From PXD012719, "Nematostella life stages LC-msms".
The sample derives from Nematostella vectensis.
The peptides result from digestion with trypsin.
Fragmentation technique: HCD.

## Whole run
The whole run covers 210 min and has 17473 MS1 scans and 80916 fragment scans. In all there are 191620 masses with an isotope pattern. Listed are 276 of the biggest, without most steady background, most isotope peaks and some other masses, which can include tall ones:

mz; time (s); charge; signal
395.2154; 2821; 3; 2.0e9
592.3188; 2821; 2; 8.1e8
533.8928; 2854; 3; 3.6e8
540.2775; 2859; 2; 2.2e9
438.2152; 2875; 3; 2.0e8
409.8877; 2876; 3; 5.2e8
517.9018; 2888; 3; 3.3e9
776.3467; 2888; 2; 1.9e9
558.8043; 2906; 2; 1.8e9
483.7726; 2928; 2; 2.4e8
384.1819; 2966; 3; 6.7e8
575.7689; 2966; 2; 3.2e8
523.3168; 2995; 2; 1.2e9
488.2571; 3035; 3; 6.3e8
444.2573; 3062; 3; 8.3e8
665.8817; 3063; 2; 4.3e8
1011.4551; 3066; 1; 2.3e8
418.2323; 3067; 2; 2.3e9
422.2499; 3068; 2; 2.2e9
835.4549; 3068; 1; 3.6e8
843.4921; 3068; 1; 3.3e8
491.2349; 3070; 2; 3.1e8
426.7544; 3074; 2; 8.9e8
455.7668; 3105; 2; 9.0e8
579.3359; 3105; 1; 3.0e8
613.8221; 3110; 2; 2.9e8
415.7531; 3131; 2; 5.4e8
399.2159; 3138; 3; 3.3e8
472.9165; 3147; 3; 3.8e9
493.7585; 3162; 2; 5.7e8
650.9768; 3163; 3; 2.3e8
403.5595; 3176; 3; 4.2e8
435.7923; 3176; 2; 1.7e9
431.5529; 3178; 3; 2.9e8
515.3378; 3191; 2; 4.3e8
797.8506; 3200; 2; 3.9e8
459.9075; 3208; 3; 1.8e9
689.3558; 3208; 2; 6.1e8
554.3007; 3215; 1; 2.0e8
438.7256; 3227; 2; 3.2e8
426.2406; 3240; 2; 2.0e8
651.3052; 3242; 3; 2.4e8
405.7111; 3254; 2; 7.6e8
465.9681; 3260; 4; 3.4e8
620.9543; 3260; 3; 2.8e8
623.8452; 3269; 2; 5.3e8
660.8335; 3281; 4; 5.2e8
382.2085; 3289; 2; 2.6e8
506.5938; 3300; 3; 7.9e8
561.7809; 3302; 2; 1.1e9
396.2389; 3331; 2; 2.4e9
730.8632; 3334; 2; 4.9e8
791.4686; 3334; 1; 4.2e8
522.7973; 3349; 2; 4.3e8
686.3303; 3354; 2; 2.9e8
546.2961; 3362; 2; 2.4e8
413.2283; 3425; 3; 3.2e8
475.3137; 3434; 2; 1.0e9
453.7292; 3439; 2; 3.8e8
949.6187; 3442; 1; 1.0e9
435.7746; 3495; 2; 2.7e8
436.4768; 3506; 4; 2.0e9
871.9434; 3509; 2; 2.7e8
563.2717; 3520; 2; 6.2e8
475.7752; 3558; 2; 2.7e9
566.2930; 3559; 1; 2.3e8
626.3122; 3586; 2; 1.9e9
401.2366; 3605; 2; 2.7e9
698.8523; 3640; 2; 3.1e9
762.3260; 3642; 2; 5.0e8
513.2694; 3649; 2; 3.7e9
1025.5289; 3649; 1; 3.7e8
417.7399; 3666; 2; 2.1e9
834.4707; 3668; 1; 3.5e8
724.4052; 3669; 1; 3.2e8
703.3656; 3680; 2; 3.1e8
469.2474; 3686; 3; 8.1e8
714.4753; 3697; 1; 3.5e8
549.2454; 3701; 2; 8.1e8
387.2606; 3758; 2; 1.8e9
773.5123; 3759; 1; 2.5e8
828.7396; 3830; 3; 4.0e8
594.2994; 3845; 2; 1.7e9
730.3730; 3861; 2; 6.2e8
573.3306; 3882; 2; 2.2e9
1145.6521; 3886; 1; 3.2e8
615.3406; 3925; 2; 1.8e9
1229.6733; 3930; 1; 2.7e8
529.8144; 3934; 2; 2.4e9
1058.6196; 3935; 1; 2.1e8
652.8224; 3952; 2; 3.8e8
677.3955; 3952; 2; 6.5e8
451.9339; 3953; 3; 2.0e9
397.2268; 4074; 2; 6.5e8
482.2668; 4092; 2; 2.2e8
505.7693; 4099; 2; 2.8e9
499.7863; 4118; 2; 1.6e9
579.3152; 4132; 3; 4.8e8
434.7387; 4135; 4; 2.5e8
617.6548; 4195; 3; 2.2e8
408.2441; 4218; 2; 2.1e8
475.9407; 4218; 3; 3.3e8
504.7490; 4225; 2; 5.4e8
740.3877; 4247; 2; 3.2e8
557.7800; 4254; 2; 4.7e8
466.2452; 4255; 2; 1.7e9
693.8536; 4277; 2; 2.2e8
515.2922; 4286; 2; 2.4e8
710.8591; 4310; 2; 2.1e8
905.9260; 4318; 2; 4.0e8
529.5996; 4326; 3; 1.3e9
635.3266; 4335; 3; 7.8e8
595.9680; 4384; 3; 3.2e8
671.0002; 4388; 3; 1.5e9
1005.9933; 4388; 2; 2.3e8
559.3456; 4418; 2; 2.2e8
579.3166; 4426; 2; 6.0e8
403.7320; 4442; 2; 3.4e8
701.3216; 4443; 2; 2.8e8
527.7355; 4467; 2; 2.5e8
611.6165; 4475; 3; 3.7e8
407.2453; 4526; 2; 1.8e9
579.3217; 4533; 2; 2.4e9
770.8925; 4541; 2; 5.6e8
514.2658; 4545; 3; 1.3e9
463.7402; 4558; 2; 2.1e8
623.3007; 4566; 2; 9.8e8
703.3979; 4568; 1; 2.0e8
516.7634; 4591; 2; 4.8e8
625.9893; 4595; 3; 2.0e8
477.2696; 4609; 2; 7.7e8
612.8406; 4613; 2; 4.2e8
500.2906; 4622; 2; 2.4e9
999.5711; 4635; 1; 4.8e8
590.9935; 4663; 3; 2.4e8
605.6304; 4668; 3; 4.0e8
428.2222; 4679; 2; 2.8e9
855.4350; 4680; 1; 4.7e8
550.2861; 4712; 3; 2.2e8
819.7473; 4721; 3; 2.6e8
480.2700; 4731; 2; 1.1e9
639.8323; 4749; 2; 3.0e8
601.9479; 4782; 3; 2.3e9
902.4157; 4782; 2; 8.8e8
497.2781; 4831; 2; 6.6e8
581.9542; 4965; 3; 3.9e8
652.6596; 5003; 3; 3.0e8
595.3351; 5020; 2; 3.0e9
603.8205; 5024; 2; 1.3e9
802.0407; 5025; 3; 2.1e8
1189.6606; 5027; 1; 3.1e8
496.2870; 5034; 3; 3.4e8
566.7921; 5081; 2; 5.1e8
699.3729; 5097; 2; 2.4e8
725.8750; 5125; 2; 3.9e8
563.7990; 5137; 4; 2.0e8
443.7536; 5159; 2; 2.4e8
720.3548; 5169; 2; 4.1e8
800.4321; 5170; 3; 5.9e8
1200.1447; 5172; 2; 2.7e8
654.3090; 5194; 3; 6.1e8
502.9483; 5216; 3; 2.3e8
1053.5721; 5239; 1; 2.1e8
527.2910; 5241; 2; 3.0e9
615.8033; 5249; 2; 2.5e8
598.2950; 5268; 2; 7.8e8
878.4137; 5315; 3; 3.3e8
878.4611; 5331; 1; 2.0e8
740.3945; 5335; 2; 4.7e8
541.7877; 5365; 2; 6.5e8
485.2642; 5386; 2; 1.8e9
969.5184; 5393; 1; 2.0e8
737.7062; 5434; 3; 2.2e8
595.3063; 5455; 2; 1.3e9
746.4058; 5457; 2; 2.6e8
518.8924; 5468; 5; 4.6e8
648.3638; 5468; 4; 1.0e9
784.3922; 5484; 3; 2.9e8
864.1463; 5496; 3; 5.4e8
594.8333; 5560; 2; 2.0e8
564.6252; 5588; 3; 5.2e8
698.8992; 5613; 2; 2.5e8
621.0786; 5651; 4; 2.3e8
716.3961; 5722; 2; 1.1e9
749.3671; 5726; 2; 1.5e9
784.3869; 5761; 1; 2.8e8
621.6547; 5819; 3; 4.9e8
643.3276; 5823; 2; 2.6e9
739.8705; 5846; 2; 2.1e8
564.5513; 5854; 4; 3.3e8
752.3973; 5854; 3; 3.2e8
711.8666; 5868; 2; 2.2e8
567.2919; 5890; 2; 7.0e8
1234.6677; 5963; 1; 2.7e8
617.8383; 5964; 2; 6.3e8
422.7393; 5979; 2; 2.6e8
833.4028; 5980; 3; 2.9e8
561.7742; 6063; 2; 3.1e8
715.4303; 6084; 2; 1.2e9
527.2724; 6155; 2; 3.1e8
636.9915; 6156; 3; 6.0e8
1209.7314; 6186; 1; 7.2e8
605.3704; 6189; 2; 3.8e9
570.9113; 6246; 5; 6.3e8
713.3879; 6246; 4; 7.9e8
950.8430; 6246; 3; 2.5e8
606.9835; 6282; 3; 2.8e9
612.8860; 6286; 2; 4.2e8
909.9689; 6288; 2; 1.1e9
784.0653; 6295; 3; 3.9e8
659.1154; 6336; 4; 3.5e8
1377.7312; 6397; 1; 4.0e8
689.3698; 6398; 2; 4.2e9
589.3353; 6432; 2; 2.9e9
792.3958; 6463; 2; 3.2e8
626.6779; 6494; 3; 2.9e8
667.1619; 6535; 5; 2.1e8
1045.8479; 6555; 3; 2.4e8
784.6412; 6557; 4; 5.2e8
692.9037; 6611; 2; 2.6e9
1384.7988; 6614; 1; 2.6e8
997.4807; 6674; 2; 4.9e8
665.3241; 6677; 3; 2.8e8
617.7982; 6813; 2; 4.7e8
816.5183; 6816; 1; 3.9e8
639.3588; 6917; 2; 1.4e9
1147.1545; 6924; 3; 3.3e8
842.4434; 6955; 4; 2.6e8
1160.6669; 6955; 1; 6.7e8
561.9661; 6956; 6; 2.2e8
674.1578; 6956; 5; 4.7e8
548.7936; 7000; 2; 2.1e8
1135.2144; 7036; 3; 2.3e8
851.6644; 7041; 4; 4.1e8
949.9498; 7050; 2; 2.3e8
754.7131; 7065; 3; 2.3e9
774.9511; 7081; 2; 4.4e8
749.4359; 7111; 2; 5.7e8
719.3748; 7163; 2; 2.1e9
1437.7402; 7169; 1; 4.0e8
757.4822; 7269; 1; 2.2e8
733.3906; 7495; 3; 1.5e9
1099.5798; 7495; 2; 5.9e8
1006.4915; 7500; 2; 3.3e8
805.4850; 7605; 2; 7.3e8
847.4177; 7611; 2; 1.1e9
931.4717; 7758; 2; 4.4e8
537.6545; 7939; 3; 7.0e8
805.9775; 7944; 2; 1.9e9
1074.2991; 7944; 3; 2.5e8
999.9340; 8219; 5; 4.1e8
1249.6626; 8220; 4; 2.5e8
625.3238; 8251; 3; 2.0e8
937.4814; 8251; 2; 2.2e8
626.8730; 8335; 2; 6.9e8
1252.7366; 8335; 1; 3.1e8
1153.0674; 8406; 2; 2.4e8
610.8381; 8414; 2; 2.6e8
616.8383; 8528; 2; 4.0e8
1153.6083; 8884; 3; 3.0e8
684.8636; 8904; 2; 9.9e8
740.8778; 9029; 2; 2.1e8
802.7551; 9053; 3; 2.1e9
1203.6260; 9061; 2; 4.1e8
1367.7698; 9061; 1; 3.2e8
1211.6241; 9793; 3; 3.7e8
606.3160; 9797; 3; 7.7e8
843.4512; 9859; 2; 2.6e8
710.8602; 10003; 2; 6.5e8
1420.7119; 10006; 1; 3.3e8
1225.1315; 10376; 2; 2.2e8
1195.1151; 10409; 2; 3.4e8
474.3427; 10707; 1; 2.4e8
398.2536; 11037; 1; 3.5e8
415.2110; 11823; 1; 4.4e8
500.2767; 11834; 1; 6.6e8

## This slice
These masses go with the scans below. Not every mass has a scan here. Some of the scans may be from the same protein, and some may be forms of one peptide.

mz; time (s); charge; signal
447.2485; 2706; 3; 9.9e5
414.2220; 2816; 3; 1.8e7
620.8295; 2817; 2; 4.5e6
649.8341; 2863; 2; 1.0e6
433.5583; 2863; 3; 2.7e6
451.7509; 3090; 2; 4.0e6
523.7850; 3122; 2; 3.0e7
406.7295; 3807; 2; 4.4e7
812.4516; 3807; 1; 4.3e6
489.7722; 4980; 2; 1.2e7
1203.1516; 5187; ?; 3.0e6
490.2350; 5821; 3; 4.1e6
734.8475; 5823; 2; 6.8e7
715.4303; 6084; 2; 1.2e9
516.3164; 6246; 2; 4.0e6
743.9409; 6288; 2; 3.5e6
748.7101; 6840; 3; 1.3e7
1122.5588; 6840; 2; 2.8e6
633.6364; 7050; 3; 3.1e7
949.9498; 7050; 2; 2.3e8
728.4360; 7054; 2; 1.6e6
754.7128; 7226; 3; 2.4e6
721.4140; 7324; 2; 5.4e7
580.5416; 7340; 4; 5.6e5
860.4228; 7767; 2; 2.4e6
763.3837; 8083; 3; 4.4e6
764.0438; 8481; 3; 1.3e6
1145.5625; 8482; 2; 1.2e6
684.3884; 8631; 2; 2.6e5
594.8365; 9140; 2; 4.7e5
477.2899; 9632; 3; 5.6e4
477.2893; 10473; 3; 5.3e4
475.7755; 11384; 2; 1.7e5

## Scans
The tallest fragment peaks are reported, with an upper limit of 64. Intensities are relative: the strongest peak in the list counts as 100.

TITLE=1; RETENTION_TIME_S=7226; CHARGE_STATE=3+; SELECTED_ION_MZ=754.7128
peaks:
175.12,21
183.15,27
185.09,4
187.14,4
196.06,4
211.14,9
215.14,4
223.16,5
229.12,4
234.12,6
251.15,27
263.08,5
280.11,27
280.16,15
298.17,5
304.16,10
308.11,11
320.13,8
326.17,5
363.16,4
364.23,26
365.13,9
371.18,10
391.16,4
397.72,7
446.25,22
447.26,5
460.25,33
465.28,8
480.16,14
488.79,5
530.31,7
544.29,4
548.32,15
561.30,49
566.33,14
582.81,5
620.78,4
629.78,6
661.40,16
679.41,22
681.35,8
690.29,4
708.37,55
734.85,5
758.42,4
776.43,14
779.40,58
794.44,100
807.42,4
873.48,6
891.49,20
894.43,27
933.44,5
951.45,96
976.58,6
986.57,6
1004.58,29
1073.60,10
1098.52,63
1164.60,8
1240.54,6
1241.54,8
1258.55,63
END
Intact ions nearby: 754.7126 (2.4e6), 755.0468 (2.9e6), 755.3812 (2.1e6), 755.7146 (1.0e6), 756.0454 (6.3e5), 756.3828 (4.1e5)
Peaks accounted for:
175.12  y1
183.15  internal PI-CO
187.14  internal LT-CO
211.14  internal PI
215.14  internal LT
223.16  a2
229.12  internal ID
251.15  b2
280.11  internal C[Carbamidomethyl]F-CO
304.16  y2
308.11  internal C[Carbamidomethyl]F
320.13  internal FGD
326.17  internal IDP
364.23  b3
365.13  internal C[Carbamidomethyl]FG
371.18  internal PIC[Carbamidomethyl]
391.16  internal FGDA
397.72  b7^2
446.25  b8^2
460.25  y4
465.28  b4
480.16  internal C[Carbamidomethyl]FGD
548.32  b5-H2O
561.30  y5
566.33  b5
582.81  b10^2
620.78  y11-H2O^2
629.78  y11^2
661.40  b6-H2O
679.41  b6
690.29  internal PIC[Carbamidomethyl]FGD
708.37  y6
734.85  y13^2
776.43  b7-H2O
779.40  y7
794.44  b7
873.48  b8-H2O
891.49  b8
894.43  y8
933.44  y9-H2O
951.45  y9
976.58  a9
986.57  b9-H2O
1004.58  b9
1098.52  y10
1164.60  b10
1240.54  y11-H2O
1241.54  y11-NH3
1258.55  y11
Peptide call: LHLTTIDPIC[Carbamidomethyl]FGDAFTGVER [confident, 99%]
Source protein: Vitellogenin (NEMVEDRAFT_v1g205229, A7S177)

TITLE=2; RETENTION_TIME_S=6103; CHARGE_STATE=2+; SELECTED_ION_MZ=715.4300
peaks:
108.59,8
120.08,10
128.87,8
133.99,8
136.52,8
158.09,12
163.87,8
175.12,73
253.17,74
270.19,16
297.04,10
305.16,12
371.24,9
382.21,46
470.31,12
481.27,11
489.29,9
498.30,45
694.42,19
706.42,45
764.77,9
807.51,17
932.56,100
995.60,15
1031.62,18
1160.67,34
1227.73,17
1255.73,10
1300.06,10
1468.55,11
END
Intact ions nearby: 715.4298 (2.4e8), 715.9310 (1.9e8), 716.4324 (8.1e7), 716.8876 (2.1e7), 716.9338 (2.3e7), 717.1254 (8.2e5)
Peaks accounted for:
120.08  imm(F)
158.09  y1-NH3
175.12  y1
253.17  b2-NH3
270.19  b2
305.16  y2-NH3
371.24  a3
382.21  b3-NH3
481.27  b4-NH3
489.29  b9-H2O^2
498.30  b4
694.42  b6
706.42  p-H2O^2
807.51  b7
932.56  y8
995.60  b9
1031.62  y9
1160.67  y10
1255.73  b11
Peptide call: LREVPVLSTLFR [confident, 99%]
Source protein: Vitellogenin (NEMVEDRAFT_v1g205229, A7S177)

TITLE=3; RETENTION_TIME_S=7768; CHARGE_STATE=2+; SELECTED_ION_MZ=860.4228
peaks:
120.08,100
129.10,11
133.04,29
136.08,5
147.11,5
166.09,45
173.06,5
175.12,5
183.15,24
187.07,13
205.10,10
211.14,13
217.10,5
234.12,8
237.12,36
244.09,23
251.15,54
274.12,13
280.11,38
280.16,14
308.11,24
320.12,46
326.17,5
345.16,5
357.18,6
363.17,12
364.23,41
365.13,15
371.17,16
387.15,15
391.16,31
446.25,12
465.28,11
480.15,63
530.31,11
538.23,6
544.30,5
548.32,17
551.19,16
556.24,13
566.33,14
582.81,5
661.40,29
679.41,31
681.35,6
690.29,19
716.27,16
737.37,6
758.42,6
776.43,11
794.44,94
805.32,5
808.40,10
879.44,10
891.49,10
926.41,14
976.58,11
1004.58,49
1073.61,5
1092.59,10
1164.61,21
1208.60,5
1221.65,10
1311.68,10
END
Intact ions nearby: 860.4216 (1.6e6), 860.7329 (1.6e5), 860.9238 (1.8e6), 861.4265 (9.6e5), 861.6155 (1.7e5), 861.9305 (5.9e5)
Against scan 1, this peptide measures about 542.29 Da lighter. Shared peaks include that scan's b5, b6, b7, b8, b8^2, b9, b10 and b10^2. Shifted by that mass: scan 1's y6 to 166.09 (y1 here), y7 to 237.12 (y2 here), y10 to 556.24 (y5 here), y11 to 716.27 (y6 here).
Peaks accounted for:
120.08  imm(F)
133.04  imm(C(cam))
166.09  y1
173.06  internal GD
183.15  internal PI-CO
187.07  internal DA
205.10  internal FG
211.14  internal PI
237.12  y2
244.09  internal GDA
251.15  b2
274.12  internal IC[Carbamidomethyl]
280.11  internal C[Carbamidomethyl]F-CO
308.11  internal C[Carbamidomethyl]F
320.12  internal FGD
326.17  internal IDP
364.23  b3
365.13  internal C[Carbamidomethyl]FG
371.17  internal PIC[Carbamidomethyl]
391.16  y4-H2O
446.25  b8^2
465.28  b4
480.15  internal C[Carbamidomethyl]FGD
538.23  y5-H2O
548.32  b5-H2O
556.24  y5
566.33  b5
582.81  b10^2
661.40  b6-H2O
679.41  b6
716.27  y6
776.43  b7-H2O
794.44  b7
891.49  b8
926.41  y8
976.58  a9
1004.58  b9
1164.61  b10
1311.68  b11
Peptide call: LHLTTIDPIC[Carbamidomethyl]FGDAF [confident, 99%]
Source protein: Vitellogenin (NEMVEDRAFT_v1g205229, A7S177)

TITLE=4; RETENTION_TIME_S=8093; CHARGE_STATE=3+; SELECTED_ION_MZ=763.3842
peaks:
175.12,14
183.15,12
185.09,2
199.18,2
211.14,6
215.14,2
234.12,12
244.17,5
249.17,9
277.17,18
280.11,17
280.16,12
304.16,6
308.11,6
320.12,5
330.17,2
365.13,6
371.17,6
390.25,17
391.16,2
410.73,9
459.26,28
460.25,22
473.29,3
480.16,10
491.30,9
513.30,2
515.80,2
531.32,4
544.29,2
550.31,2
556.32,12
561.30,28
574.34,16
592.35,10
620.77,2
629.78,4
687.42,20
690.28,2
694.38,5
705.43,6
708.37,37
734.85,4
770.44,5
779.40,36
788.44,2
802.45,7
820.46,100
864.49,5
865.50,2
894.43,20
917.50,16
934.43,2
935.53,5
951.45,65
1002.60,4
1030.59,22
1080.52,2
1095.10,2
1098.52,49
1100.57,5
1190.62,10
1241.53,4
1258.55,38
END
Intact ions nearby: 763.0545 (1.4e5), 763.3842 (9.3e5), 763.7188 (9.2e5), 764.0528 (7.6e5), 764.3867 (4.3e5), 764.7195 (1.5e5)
Against scan 1, this peptide measures about 26.01 Da heavier. The peaks in common include that scan's y6, y7, y8, y9, y10, y11, y11^2 and y13^2. Moved by the same mass: scan 1's b2 to 277.17, b3 to 390.25, b4 to 491.30, b5 to 592.35, b6 to 705.43.
Peaks accounted for:
175.12  y1
183.15  internal PI-CO
211.14  internal PI
215.14  internal LT
249.17  a2
277.17  b2
280.11  internal C[Carbamidomethyl]F-CO
304.16  y2
308.11  internal C[Carbamidomethyl]F
320.12  internal FGD
330.17  internal TID
365.13  internal C[Carbamidomethyl]FG
371.17  internal PIC[Carbamidomethyl]
390.25  b3
391.16  internal FGDA
410.73  b7^2
459.26  b8^2
460.25  y4
473.29  b4-H2O
480.16  internal C[Carbamidomethyl]FGD
491.30  b4
515.80  b9^2
561.30  y5
574.34  b5-H2O
592.35  b5
620.77  y11-H2O^2
629.78  y11^2
687.42  b6-H2O
705.43  b6
708.37  y6
734.85  y13^2
779.40  y7
802.45  b7-H2O
820.46  b7
894.43  y8
917.50  b8
934.43  y9-NH3
951.45  y9
1002.60  a9
1030.59  b9
1098.52  y10
1190.62  b10
1241.53  y11-NH3
1258.55  y11
Peptide call: [Delta:H(2)C(2)]-LHLTTIDPIC[Carbamidomethyl]FGDAFTGVER [leaning, 80%]
Source protein: Vitellogenin (NEMVEDRAFT_v1g205229, A7S177), if the peptide is right

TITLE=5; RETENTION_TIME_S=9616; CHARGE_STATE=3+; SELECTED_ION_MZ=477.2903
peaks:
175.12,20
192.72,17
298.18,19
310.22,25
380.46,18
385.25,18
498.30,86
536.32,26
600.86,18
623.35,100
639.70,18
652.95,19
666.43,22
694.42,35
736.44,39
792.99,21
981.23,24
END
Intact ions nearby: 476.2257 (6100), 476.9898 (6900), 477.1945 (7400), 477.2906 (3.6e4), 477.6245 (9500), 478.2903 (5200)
Same neutral mass as scan 2, at another charge, but 59 min later. The peaks in common include scan 2's b4, b6 and y1.
Peaks accounted for:
175.12  y1
298.18  b5^2
498.30  b4
536.32  y4
623.35  y5
666.43  a6
694.42  b6
736.44  y6
Peptide call: LREVPVLSTLFR [confident, 99%]
Source protein: Vitellogenin (NEMVEDRAFT_v1g205229, A7S177)

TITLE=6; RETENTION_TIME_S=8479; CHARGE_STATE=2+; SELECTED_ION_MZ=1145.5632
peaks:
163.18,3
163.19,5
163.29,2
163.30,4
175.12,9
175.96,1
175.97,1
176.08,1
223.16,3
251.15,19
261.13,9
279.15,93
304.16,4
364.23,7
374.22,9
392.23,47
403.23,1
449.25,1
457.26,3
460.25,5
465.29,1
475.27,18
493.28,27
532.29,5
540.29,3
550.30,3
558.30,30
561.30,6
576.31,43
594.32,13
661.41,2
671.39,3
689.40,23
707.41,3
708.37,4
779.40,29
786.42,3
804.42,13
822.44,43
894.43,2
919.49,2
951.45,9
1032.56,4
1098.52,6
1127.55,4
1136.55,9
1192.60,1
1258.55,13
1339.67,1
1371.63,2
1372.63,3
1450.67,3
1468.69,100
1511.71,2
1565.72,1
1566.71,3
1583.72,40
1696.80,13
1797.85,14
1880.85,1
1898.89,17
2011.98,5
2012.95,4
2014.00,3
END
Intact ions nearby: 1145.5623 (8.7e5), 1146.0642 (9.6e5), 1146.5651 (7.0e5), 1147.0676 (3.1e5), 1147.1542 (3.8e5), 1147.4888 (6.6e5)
Relative to scan 1, this peptide measures about 28.00 Da heavier. Recurring here: scan 1's y4, y5, y6, y7, y8, y9, y10 and y11. Moved by the same mass: scan 1's b2 to 279.15, b3 to 392.23, b4 to 493.28, b5 to 594.32, b6 to 707.41.
Peaks accounted for:
175.12  y1
251.15  a2
261.13  b2-H2O
279.15  b2
304.16  y2
364.23  a3
374.22  b3-H2O
392.23  b3
403.23  y3
460.25  y4
475.27  b4-H2O
493.28  b4
561.30  y5
576.31  b5-H2O
594.32  b5
689.40  b6-H2O
707.41  b6
708.37  y6
779.40  y7
804.42  b7-H2O
822.44  b7
894.43  y8
919.49  b8
951.45  y9
1032.56  b9
1098.52  y10
1136.55  p-H2O^2
1192.60  b10
1258.55  y11
1339.67  b11
1371.63  y12
1372.63  y12+i
1450.67  y13-H2O
1468.69  y13
1511.71  b13
1565.72  y14-H2O
1583.72  y14
1696.80  y15
1797.85  y16
1898.89  y17
2011.98  y18
Peptide call: [Formyl]-LHLTTIDPIC[Carbamidomethyl]FGDAFTGVER [fairly confident, 90%]
Source protein: Vitellogenin (NEMVEDRAFT_v1g205229, A7S177)

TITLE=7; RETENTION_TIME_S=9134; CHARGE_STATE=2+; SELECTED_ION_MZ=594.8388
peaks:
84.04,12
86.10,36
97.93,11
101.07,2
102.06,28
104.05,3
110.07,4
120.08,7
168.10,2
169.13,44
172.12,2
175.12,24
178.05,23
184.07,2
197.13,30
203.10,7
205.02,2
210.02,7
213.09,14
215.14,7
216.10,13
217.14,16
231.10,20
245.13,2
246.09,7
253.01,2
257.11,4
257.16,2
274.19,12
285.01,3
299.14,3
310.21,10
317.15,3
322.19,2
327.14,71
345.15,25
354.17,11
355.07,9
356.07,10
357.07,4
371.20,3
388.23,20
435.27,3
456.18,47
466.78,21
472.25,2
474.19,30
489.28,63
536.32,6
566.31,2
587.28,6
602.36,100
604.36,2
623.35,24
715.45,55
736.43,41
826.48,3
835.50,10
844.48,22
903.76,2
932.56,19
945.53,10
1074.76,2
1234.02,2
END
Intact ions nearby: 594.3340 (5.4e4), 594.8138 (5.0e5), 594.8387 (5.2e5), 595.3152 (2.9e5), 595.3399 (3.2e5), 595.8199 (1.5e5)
Relative to scan 2, this peptide measures about 241.18 Da lighter. Shared peaks include that scan's y1 and y8. Moved by the same mass: scan 2's b4 to 257.11 (b2 here), b7 to 566.31 (b5 here).
Peaks accounted for:
84.04  imm(E-H2O)
86.10  imm(L/I)
102.06  imm(E)
120.08  imm(F)
175.12  y1
257.11  b2
310.21  internal PVL
322.19  y2
354.17  b3
435.27  y3
466.78  y8^2
536.32  y4
566.31  b5
623.35  y5
736.43  y6
835.50  y7
932.56  y8
Peptide call: [Formyl]-EVPVLSTLFR [fairly confident, 85%]
Source protein: Vitellogenin (NEMVEDRAFT_v1g205229, A7S177)

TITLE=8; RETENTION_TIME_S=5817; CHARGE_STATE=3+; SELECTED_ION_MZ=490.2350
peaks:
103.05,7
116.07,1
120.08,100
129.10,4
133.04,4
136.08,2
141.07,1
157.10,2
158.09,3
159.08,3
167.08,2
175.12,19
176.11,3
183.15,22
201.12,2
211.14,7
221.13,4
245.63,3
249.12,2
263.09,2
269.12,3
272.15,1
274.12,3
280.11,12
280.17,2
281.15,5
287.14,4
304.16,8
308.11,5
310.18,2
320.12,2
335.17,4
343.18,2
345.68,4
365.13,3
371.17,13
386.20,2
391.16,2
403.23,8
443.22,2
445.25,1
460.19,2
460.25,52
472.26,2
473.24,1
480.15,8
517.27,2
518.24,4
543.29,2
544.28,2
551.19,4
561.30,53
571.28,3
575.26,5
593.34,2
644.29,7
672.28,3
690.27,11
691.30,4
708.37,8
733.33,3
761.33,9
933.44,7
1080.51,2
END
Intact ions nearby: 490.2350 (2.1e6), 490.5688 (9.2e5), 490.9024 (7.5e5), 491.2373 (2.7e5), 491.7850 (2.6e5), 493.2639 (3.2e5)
Relative to scan 1, the neutral mass is about 793.43 Da lighter. Recurring here: scan 1's y1, y2, y4, y5 and y6. Shifted by that mass: scan 1's b9 to 211.14 (b2 here), b10 to 371.17 (b3 here).
Peaks accounted for:
120.08  imm(F)
129.10  internal GV-CO
133.04  imm(C(cam))
141.07  internal TG-H2O
157.10  internal GV
158.09  y1-NH3
159.08  internal TG
175.12  y1
183.15  a2
211.14  b2
221.13  internal FT-CO
249.12  internal FT
272.15  y5-H2O^2
274.12  internal IC[Carbamidomethyl]
280.11  internal C[Carbamidomethyl]F-CO
281.15  y5^2
287.14  y2-NH3
304.16  y2
308.11  internal C[Carbamidomethyl]F
320.12  internal FGD
343.18  a3
345.68  y6-H2O^2
365.13  internal C[Carbamidomethyl]FG
371.17  b3
386.20  y3-NH3
391.16  internal FGDA
403.23  y3
443.22  y4-NH3
460.25  y4
480.15  internal C[Carbamidomethyl]FGD
518.24  b4
543.29  y5-H2O
544.28  y5-NH3
561.30  y5
575.26  b5
672.28  b6-H2O
708.37  y6
733.33  a7
761.33  b7
933.44  y9-H2O
1080.51  y10-H2O
Peptide call: PIC[Carbamidomethyl]FGDAFTGVER [confident, 99%]
Source protein: Vitellogenin (NEMVEDRAFT_v1g205229, A7S177)

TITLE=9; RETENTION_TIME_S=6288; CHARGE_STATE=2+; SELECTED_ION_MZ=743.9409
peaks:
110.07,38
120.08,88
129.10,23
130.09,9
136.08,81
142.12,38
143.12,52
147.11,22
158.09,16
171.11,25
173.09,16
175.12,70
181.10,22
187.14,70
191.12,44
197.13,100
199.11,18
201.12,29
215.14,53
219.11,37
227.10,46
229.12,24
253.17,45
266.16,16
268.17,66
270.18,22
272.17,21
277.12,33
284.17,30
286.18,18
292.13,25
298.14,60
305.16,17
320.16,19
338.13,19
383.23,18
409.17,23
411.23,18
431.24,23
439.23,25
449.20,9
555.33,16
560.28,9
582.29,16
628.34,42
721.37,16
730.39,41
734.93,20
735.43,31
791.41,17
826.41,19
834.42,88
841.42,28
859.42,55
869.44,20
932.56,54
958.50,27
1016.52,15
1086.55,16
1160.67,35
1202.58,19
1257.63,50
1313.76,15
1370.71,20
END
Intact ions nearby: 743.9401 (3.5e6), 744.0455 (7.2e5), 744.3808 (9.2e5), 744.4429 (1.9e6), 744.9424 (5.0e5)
Peaks accounted for:
120.08  imm(F)
143.12  a1
158.09  y1-NH3
171.11  b1
175.12  y1
305.16  y2-NH3
439.23  b3-NH3
555.33  b4
734.93  p-H2O^2
735.43  p-NH3^2
932.56  y8
1160.67  y10
Peptide call: [Carbamidomethyl]-LREVPVLSTLFR [doubtful, 35%]
Source protein: Vitellogenin (NEMVEDRAFT_v1g205229, A7S177), if the peptide is right

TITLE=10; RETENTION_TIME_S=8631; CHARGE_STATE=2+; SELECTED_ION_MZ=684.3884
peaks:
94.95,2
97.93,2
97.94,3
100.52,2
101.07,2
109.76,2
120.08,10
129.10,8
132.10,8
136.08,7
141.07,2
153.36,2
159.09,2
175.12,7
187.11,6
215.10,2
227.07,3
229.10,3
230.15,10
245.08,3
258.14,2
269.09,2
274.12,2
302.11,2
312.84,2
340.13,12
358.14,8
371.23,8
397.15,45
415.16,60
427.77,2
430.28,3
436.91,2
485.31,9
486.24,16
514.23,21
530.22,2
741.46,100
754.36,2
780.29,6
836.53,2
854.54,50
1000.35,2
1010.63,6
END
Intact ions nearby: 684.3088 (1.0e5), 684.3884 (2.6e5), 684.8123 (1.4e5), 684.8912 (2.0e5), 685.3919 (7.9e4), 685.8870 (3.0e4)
Peaks accounted for:
175.12  y1
229.10  a2
258.14  internal TGV
340.13  b3-H2O
358.14  b3
371.23  y7^2
397.15  b4-H2O
415.16  b4
427.77  y8^2
430.28  y4
486.24  a5
514.23  b5
741.46  y7
836.53  y8-H2O
854.54  y8
1010.63  y10
Peptide call: C[Pyro-carbamidomethyl]ITGVLPTLAALR [leaning, 70%]
Source protein: Vitellogenin (NEMVEDRAFT_v1g205229, A7S177), if the peptide is right

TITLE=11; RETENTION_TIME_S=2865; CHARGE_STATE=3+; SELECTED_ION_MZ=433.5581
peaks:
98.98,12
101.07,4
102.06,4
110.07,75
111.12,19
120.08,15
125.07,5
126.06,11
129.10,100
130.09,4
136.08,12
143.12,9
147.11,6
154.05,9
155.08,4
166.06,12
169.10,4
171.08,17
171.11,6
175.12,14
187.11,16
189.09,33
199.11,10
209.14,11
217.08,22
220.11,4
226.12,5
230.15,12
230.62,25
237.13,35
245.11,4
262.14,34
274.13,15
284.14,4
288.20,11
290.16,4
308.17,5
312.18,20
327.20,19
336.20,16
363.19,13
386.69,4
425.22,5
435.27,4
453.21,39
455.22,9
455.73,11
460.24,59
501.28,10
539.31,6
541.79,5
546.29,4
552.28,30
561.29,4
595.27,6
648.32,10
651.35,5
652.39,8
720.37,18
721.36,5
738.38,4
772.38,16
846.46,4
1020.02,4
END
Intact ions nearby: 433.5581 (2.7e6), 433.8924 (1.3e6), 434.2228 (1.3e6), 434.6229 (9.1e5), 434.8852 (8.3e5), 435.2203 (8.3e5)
Peaks accounted for:
102.06  imm(E)
110.07  imm(H)
169.10  internal VS-H2O
171.11  internal TP-CO
187.11  internal VS
189.09  a2
199.11  internal TP
209.14  internal VH-CO
217.08  b2
230.15  internal TK
230.62  y4^2
237.13  internal VH
245.11  y2-NH3
262.14  y2
327.20  internal PTK
336.20  internal VHV
363.19  y3
435.27  internal VHVV
453.21  b4
460.24  y4
541.79  y10^2
552.28  b5
561.29  y5
648.32  y6
720.37  b7-H2O
738.38  b7
846.46  y8
Peptide call: SEVHVVSTPTKD [confident, 99%]
Source protein: Vitellogenin (NEMVEDRAFT_v1g205229, A7S177)

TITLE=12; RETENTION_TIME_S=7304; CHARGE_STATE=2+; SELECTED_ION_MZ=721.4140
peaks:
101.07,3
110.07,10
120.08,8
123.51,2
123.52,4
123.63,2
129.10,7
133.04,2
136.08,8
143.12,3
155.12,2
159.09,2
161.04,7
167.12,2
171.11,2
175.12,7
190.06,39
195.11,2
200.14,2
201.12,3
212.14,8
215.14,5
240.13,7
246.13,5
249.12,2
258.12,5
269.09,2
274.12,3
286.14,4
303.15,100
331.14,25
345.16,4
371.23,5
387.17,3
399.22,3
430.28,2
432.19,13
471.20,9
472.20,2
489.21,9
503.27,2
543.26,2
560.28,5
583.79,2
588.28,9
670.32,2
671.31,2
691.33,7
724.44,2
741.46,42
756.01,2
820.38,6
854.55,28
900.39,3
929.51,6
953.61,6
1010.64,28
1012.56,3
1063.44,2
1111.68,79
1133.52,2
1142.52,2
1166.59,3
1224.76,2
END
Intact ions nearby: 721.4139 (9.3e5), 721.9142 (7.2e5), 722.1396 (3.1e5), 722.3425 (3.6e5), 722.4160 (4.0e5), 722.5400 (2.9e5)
Peaks accounted for:
133.04  imm(C(cam))
175.12  y1
190.06  a1
215.14  internal IT
303.15  a2
331.14  b2
371.23  internal ITGV
430.28  y4
432.19  b3
471.20  b4-H2O
489.21  b4
560.28  a5
588.28  b5
724.44  y7-NH3
741.46  y7
854.55  y8
953.61  y9
1010.64  y10
1111.68  y11
1224.76  y12
Peptide call: [Carbamidomethyl]-C[Carbamidomethyl]ITGVLPTLAALR [leaning, 70%]
Source protein: Vitellogenin (NEMVEDRAFT_v1g205229, A7S177), if the peptide is right

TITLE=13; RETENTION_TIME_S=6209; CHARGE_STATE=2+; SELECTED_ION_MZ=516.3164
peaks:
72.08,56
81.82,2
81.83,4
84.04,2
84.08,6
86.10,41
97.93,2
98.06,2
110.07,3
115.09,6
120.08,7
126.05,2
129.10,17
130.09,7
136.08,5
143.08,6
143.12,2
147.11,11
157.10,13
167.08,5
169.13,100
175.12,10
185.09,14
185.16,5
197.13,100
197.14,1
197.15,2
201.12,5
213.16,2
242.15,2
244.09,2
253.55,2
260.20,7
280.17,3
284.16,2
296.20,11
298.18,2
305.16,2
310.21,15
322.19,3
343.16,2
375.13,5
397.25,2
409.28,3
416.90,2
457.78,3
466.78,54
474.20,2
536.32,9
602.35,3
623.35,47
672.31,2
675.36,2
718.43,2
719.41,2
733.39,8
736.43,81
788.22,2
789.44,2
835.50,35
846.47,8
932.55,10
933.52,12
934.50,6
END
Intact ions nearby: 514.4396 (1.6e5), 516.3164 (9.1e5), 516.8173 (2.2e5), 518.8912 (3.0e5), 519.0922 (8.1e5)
Against scan 2, this peptide measures about 398.23 Da lighter. The peaks in common include that scan's y1 and y8. Moved by the same mass: that scan's b6 to 296.20 (b3 here), b7 to 409.28 (b4 here).
Peaks accounted for:
72.08  imm(V)
86.10  imm(L/I)
120.08  imm(F)
169.13  a2
175.12  y1
185.16  internal VL-CO
197.13  b2
201.12  internal LS
213.16  internal VL
296.20  b3
305.16  y2-NH3
310.21  internal PVL
322.19  y2
397.25  internal PVLS
409.28  b4
457.78  y8-H2O^2
466.78  y8^2
536.32  y4
623.35  y5
719.41  y6-NH3
736.43  y6
835.50  y7
932.55  y8
Peptide call: VPVLSTLFR [confident, 99%]
Source protein: Vitellogenin (NEMVEDRAFT_v1g205229, A7S177)

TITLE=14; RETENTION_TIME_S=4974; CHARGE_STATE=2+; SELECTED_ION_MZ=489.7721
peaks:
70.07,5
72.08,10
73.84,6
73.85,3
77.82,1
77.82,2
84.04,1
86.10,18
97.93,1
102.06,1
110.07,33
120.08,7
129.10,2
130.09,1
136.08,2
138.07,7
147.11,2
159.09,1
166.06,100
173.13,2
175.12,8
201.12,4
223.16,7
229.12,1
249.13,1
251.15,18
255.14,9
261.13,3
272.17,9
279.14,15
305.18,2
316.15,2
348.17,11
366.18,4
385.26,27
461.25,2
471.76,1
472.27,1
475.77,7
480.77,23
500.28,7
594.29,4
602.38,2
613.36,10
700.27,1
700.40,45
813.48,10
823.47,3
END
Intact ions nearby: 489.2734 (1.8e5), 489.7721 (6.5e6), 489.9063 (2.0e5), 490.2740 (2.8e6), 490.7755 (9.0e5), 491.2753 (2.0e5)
Peaks accounted for:
70.07  imm(P)
86.10  imm(L/I)
110.07  imm(H)
138.07  a1
166.06  b1
173.13  internal IS-CO
175.12  y1
201.12  internal IS
229.12  internal LD
251.15  a2
255.14  y2-NH3
261.13  b2-H2O
272.17  y2
279.14  b2
316.15  internal SLD
348.17  b3-H2O
366.18  b3
385.26  y3
461.25  b4-H2O
480.77  p-H2O^2
500.28  y4
594.29  b5
613.36  y5
700.40  y6
813.48  y7
Peptide call: [Formyl]-HISLDIPR [fairly confident, 90%]
Source protein: Vitellogenin (NEMVEDRAFT_v1g205229, A7S177)

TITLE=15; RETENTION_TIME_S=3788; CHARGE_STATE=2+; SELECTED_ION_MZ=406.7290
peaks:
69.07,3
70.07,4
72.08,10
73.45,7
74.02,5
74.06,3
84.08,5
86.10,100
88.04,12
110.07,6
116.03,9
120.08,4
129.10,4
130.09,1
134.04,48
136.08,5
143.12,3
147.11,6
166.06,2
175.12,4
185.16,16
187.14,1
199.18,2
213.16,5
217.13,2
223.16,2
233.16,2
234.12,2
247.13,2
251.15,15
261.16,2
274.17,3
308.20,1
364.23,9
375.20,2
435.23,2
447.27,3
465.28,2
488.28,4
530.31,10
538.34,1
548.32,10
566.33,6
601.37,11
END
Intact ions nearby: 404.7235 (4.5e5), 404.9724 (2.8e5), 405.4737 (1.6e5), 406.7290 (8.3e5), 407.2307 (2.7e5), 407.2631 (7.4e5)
Against scan 3, this peptide measures about 907.39 Da lighter. Shared peaks include that scan's b2, b3, b4 and b5.
Peaks accounted for:
74.06  imm(T)
86.10  imm(L/I)
88.04  imm(D)
110.07  imm(H)
116.03  y1-H2O
134.04  y1
223.16  a2
247.13  y2
251.15  b2
364.23  b3
447.27  b4-H2O
465.28  b4
538.34  a5
548.32  b5-H2O
566.33  b5
Peptide call: LHLTTID [fairly confident, 95%]
Source protein: Vitellogenin (NEMVEDRAFT_v1g205229, A7S177)

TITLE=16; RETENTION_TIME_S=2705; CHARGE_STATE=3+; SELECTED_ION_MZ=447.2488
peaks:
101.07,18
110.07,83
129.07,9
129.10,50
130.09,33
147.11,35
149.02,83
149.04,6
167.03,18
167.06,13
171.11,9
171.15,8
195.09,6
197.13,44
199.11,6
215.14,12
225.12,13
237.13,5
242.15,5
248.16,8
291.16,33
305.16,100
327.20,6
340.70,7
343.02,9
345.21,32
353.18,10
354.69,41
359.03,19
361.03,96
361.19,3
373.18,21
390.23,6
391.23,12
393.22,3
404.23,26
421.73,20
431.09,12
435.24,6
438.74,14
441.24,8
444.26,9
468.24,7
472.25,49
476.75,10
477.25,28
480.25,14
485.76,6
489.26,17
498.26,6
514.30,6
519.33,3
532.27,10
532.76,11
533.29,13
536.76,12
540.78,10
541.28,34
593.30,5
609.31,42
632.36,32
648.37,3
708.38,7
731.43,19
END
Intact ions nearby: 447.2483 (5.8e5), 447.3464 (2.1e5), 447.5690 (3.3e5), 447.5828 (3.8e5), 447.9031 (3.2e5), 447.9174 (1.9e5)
Peaks accounted for:
110.07  imm(H)
129.10  y1-H2O
130.09  y1-NH3
147.11  y1
171.11  internal TP-CO
199.11  internal TP
237.13  internal VH
248.16  y2
305.16  b5^2
327.20  y3-H2O
345.21  y3
354.69  b6^2
373.18  b3
404.23  b7^2
438.74  b8-H2O^2
441.24  p-H2O^3
444.26  a4
472.25  b4
489.26  b9-H2O^2
498.26  b9^2
533.29  y5
609.31  b5
632.36  y6
708.38  b6
731.43  y7
Peptide call: RSEVHVVSTPTK [confident, 99%]
Source protein: Vitellogenin (NEMVEDRAFT_v1g205229, A7S177)

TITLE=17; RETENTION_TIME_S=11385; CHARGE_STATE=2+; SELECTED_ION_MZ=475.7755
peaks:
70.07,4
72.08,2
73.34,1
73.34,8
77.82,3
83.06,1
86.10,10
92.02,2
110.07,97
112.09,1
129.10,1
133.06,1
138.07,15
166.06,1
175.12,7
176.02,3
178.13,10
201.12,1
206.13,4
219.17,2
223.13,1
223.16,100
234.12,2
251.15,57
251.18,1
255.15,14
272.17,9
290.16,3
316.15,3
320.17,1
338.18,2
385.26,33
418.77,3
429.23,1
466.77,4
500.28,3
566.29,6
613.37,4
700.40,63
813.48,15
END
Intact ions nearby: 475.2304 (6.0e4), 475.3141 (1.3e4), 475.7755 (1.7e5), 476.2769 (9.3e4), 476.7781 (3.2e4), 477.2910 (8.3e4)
Compared with scan 14, this peptide measures about 27.99 Da lighter. Shared peaks include scan 14's y1, y2, y3, y4, y5, y6 and y7. Shifted by that mass: scan 14's b2 to 251.15, b3 to 338.18, b5 to 566.29.
Peaks accounted for:
70.07  imm(P)
86.10  imm(L/I)
110.07  imm(H)
112.09  imm(R-NH3)
175.12  y1
201.12  internal IS
223.16  a2
251.15  b2
255.15  y2-NH3
272.17  y2
316.15  internal SLD
320.17  b3-H2O
338.18  b3
385.26  y3
429.23  internal ISLD
466.77  p-H2O^2
500.28  y4
566.29  b5
613.37  y5
700.40  y6
813.48  y7
Peptide call: HISLDIPR [confident, 99%]
Source protein: Vitellogenin (NEMVEDRAFT_v1g205229, A7S177)

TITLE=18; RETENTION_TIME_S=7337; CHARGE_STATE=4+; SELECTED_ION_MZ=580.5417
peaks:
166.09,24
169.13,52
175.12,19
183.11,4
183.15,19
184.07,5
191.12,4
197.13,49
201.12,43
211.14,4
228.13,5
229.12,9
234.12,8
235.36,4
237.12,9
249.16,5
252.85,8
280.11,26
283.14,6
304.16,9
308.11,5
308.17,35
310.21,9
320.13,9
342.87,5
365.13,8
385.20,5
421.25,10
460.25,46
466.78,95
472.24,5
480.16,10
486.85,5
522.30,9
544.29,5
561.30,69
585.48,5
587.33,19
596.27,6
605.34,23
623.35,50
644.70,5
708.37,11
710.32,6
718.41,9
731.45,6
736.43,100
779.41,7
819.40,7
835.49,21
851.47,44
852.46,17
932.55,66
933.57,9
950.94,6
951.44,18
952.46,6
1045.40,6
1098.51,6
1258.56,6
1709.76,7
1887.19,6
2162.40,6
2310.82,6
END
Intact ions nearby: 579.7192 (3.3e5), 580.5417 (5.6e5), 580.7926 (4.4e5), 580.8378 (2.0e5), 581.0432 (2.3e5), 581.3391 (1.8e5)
Relative to scan 1, the neutral mass is about 57.02 Da heavier. Recurring here: that scan's y2, y4, y5, y6, y7, y9, y10 and y11. Moved by the same mass: scan 1's b2 to 308.17, b3 to 421.25, b4 to 522.30, b5 to 623.35, b6 to 736.43.
Peaks accounted for:
175.12  y1
183.15  internal PI-CO
201.12  internal ID-CO
211.14  internal PI
229.12  internal ID
280.11  internal C[Carbamidomethyl]F-CO
304.16  y2
308.11  internal C[Carbamidomethyl]F
308.17  b2
320.13  internal FGD
365.13  internal C[Carbamidomethyl]FG
421.25  b3
460.25  y4
480.16  internal C[Carbamidomethyl]FGD
522.30  b4
561.30  y5
605.34  b5-H2O
623.35  b5
708.37  y6
736.43  b6
779.41  y7
851.47  b7
951.44  y9
1098.51  y10
1258.56  y11
Peptide call: [Carbamidomethyl]-LHLTTIDPIC[Carbamidomethyl]FGDAFTGVER [leaning, 65%]; alternatively LH[Carbamidomethyl]LTTIDPIC[Carbamidomethyl]FGDAFTGVER [doubtful, 10%]
Localization is not certain.
Source protein: Vitellogenin (NEMVEDRAFT_v1g205229, A7S177), if the peptide is right

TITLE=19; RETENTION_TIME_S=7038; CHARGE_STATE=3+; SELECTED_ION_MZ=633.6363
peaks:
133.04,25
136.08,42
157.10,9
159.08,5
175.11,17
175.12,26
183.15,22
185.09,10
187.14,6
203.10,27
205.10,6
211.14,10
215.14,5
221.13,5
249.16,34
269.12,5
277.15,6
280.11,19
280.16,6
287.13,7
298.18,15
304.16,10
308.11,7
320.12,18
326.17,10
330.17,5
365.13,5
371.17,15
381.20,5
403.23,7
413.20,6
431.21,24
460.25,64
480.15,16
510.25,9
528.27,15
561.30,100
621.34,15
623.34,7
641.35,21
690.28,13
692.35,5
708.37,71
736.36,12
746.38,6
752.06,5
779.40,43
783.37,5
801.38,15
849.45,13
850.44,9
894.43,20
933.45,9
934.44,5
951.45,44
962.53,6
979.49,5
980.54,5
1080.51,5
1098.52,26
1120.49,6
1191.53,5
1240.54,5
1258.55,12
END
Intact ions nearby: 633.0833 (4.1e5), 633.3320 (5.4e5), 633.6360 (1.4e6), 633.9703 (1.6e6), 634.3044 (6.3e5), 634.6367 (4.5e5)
Compared with scan 1, the neutral mass is about 363.23 Da lighter. Shared peaks include scan 1's y4, y5, y6, y7, y8, y9, y10 and y11. Shifted by that mass: that scan's b5 to 203.10 (b2 here), b7 to 431.21 (b4 here), b8 to 528.27 (b5 here), b9 to 641.35 (b6 here), b10 to 801.38 (b7 here).
Peaks accounted for:
133.04  imm(C(cam))
157.10  internal GV
159.08  internal TG
175.11  a2
175.12  y1
183.15  internal PI-CO
185.09  b2-H2O
187.14  internal TI-CO
203.10  b2
205.10  internal FG
211.14  internal PI
215.14  internal TI
280.11  internal C[Carbamidomethyl]F-CO
287.13  y2-NH3
298.18  b3-H2O
304.16  y2
308.11  internal C[Carbamidomethyl]F
320.12  internal FGD
326.17  internal IDP
330.17  internal TID
365.13  internal C[Carbamidomethyl]FG
371.17  internal PIC[Carbamidomethyl]
381.20  y7-H2O^2
403.23  y3
413.20  b4-H2O
431.21  b4
460.25  y4
480.15  internal C[Carbamidomethyl]FGD
510.25  b5-H2O
528.27  b5
561.30  y5
623.34  b6-H2O
641.35  b6
708.37  y6
779.40  y7
783.37  b7-H2O
801.38  b7
894.43  y8
933.45  y9-H2O
951.45  y9
1080.51  y10-H2O
1098.52  y10
1120.49  b10
1191.53  b11
1240.54  y11-H2O
1258.55  y11
Peptide call: TTIDPIC[Carbamidomethyl]FGDAFTGVER [confident, 99%]
Source protein: Vitellogenin (NEMVEDRAFT_v1g205229, A7S177)

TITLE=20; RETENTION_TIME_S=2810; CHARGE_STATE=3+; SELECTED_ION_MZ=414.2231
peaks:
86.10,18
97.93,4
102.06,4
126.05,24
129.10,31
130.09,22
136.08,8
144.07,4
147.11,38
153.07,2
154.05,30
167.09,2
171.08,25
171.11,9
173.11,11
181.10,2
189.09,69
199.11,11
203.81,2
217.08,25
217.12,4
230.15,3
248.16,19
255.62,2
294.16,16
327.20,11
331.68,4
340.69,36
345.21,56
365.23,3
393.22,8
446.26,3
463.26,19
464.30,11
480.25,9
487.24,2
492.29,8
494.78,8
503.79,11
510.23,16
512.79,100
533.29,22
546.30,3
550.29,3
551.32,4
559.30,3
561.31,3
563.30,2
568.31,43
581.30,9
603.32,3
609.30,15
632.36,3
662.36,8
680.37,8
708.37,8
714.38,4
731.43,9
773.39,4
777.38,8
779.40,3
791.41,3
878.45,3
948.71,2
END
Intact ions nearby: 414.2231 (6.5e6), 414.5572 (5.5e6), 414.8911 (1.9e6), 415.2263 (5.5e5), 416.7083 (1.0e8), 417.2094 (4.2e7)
Compared with scan 16, this peptide measures about 99.08 Da lighter. Shared peaks include that scan's y1, y2, y3, y5, y6 and y7. Shifted by that mass, divided by the ion's charge: that scan's b5 to 510.23 (b4 here), b5^2 to 255.62 (b4^2 here), b6 to 609.30 (b5 here).
Peaks accounted for:
102.06  imm(E)
129.10  y1-H2O
130.09  y1-NH3
147.11  y1
171.11  internal TP-CO
173.11  y3^2
181.10  internal TP-H2O
189.09  a2
199.11  internal TP
217.08  b2
230.15  y2-H2O
248.16  y2
255.62  b4^2
294.16  internal VH[Carbamidomethyl]
327.20  y3-H2O
345.21  y3
393.22  internal VH[Carbamidomethyl]V
446.26  y4
463.26  y8^2
492.29  internal VH[Carbamidomethyl]VV
503.79  y9-H2O^2
510.23  b4
512.79  y9^2
533.29  y5
568.31  y10-H2O^2
581.30  a5
609.30  b5
632.36  y6
680.37  a6
708.37  b6
731.43  y7
777.38  b7-H2O
Peptide call: SEVH[Carbamidomethyl]VVSTPTK [fairly confident, 90%]
Source protein: Vitellogenin (NEMVEDRAFT_v1g205229, A7S177)

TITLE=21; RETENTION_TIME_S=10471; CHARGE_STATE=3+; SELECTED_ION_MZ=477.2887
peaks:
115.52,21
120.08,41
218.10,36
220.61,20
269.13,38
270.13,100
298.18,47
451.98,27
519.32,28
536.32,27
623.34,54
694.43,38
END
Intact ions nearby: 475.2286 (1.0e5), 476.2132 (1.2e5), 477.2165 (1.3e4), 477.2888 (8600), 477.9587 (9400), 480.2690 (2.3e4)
The same precursor as scan 5, but 14 min later. The peaks in common include that scan's b5^2, b6, y4 and y5.
Peaks accounted for:
120.08  imm(F)
298.18  b5^2
536.32  y4
623.34  y5
694.43  b6
Peptide call: LREVPVLSTLFR [fairly confident, 90%]
Source protein: Vitellogenin (NEMVEDRAFT_v1g205229, A7S177)

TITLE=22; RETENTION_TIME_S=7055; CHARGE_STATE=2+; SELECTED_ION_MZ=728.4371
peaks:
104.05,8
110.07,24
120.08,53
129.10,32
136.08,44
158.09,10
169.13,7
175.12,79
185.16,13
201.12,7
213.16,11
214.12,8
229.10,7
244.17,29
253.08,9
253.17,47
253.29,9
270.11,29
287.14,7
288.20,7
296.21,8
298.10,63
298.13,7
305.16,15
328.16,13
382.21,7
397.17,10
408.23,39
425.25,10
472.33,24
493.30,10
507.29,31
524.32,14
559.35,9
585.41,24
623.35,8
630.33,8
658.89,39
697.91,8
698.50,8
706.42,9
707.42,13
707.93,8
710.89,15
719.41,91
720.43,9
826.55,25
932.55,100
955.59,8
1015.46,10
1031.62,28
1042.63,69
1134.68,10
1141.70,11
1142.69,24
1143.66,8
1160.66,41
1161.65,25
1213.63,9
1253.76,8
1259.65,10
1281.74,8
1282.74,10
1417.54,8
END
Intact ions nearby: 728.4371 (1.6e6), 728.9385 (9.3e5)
Compared with scan 5, this peptide measures about 26.01 Da heavier. Recurring here: scan 5's y1 and y5. Moved by the same mass: scan 5's b4 to 524.32, b6 to 720.43.
Peaks accounted for:
120.08  imm(F)
158.09  y1-NH3
175.12  y1
185.16  internal VL-CO
201.12  internal LS
213.16  internal VL
296.21  b2
305.16  y2-NH3
408.23  b3-NH3
425.25  b3
507.29  b4-NH3
524.32  b4
623.35  y5
658.89  y11^2
719.41  y6-NH3
720.43  b6
932.55  y8
1031.62  y9
1134.68  b10
1143.66  y10-NH3
1160.66  y10
1253.76  a11
1281.74  b11
1282.74  b11+i
Peptide call: [Delta:H(2)C(2)]-LREVPVLSTLFR [fairly confident, 85%]
Source protein: Vitellogenin (NEMVEDRAFT_v1g205229, A7S177)

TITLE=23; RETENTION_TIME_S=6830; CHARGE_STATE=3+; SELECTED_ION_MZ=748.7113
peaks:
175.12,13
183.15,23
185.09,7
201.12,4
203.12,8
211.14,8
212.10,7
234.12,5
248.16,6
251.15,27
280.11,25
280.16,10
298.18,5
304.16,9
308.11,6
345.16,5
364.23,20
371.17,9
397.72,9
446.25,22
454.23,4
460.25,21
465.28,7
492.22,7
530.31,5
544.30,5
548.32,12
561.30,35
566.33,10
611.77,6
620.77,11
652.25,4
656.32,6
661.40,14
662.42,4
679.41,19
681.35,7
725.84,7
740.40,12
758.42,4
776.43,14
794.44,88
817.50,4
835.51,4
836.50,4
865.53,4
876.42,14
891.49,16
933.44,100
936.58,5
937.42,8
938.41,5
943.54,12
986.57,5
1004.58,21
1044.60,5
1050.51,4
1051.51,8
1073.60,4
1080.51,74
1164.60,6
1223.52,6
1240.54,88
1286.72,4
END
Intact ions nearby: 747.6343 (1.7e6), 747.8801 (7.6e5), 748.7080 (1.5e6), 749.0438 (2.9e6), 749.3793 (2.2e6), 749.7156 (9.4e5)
Against scan 1, the neutral mass is about 18.00 Da lighter. Recurring here: scan 1's b8, b8^2, b9, b10, y1, y2, y4 and y5. Moved by the same mass, divided by the ion's charge: that scan's y8 to 876.42, y9 to 933.44, y10 to 1080.51, y11 to 1240.54, y11^2 to 620.77.
Peaks accounted for:
175.12  y1
183.15  internal PI-CO
211.14  internal PI
251.15  b2
280.11  internal C[Carbamidomethyl]F-CO
304.16  y2
308.11  internal C[Carbamidomethyl]F
364.23  b3
371.17  internal PIC[Carbamidomethyl]
397.72  b7^2
446.25  b8^2
460.25  y4
465.28  b4
548.32  b5-H2O
561.30  y5
566.33  b5
611.77  y11-H2O^2
620.77  y11^2
661.40  b6-H2O
679.41  b6
725.84  y13^2
776.43  b7-H2O
794.44  b7
876.42  y8
891.49  b8
933.44  y9
986.57  b9-H2O
1004.58  b9
1080.51  y10
1164.60  b10
1223.52  y11-NH3
1240.54  y11
Peptide call: LHLTTIDPIC[Carbamidomethyl]FGD[Dehydrated]AFTGVER [fairly confident, 85%]
Source protein: Vitellogenin (NEMVEDRAFT_v1g205229, A7S177)

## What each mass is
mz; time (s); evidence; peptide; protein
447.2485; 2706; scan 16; RSEVHVVSTPTK; Vitellogenin (A7S177)
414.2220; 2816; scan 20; SEVH[Carbamidomethyl]VVSTPTK; Vitellogenin (A7S177)
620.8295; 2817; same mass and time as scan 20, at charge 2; SEVH[Carbamidomethyl]VVSTPTK; Vitellogenin (A7S177)
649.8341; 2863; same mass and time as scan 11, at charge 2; SEVHVVSTPTKD; Vitellogenin (A7S177)
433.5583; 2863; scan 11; SEVHVVSTPTKD; Vitellogenin (A7S177)
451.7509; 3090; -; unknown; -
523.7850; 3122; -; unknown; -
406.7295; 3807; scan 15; LHLTTID; Vitellogenin (A7S177)
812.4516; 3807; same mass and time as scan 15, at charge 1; LHLTTID; Vitellogenin (A7S177)
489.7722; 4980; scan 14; [Formyl]-HISLDIPR; Vitellogenin (A7S177)
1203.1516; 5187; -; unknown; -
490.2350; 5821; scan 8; PIC[Carbamidomethyl]FGDAFTGVER; Vitellogenin (A7S177)
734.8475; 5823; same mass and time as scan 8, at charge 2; PIC[Carbamidomethyl]FGDAFTGVER; Vitellogenin (A7S177)
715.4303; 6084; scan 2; LREVPVLSTLFR; Vitellogenin (A7S177)
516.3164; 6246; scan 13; VPVLSTLFR; Vitellogenin (A7S177)
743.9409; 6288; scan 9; [Carbamidomethyl]-LREVPVLSTLFR (only a guess); Vitellogenin (A7S177), if the peptide is right
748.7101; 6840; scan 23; LHLTTIDPIC[Carbamidomethyl]FGD[Dehydrated]AFTGVER; Vitellogenin (A7S177)
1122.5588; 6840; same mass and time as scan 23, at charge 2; LHLTTIDPIC[Carbamidomethyl]FGD[Dehydrated]AFTGVER; Vitellogenin (A7S177)
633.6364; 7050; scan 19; TTIDPIC[Carbamidomethyl]FGDAFTGVER; Vitellogenin (A7S177)
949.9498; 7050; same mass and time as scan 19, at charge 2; TTIDPIC[Carbamidomethyl]FGDAFTGVER; Vitellogenin (A7S177)
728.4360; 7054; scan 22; [Delta:H(2)C(2)]-LREVPVLSTLFR; Vitellogenin (A7S177)
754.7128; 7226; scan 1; LHLTTIDPIC[Carbamidomethyl]FGDAFTGVER; Vitellogenin (A7S177)
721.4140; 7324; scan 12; [Carbamidomethyl]-C[Carbamidomethyl]ITGVLPTLAALR (uncertain); Vitellogenin (A7S177), if the peptide is right
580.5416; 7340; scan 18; [Carbamidomethyl]-LHLTTIDPIC[Carbamidomethyl]FGDAFTGVER (uncertain); Vitellogenin (A7S177), if the peptide is right
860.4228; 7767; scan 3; LHLTTIDPIC[Carbamidomethyl]FGDAF; Vitellogenin (A7S177)
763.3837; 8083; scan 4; [Delta:H(2)C(2)]-LHLTTIDPIC[Carbamidomethyl]FGDAFTGVER (uncertain); Vitellogenin (A7S177), if the peptide is right
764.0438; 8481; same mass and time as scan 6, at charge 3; [Formyl]-LHLTTIDPIC[Carbamidomethyl]FGDAFTGVER; Vitellogenin (A7S177)
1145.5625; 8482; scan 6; [Formyl]-LHLTTIDPIC[Carbamidomethyl]FGDAFTGVER; Vitellogenin (A7S177)
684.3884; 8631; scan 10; C[Pyro-carbamidomethyl]ITGVLPTLAALR (uncertain); Vitellogenin (A7S177), if the peptide is right
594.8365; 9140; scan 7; [Formyl]-EVPVLSTLFR; Vitellogenin (A7S177)
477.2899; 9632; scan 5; LREVPVLSTLFR; Vitellogenin (A7S177)
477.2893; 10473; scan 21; LREVPVLSTLFR; Vitellogenin (A7S177)
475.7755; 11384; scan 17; HISLDIPR; Vitellogenin (A7S177)

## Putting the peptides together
- Scans 1, 2, 3, 5, 6, 7, 8, 11, 13, 14, 15, 16, 17, 19, 20, 21, 22 and 23: 12 peptides of Vitellogenin (NEMVEDRAFT_v1g205229, A7S177). These scans cover residues 1051-1078 and 1092-1115 of its 1488 residues. Scans 4, 9, 10, 12 and 18 may belong here too.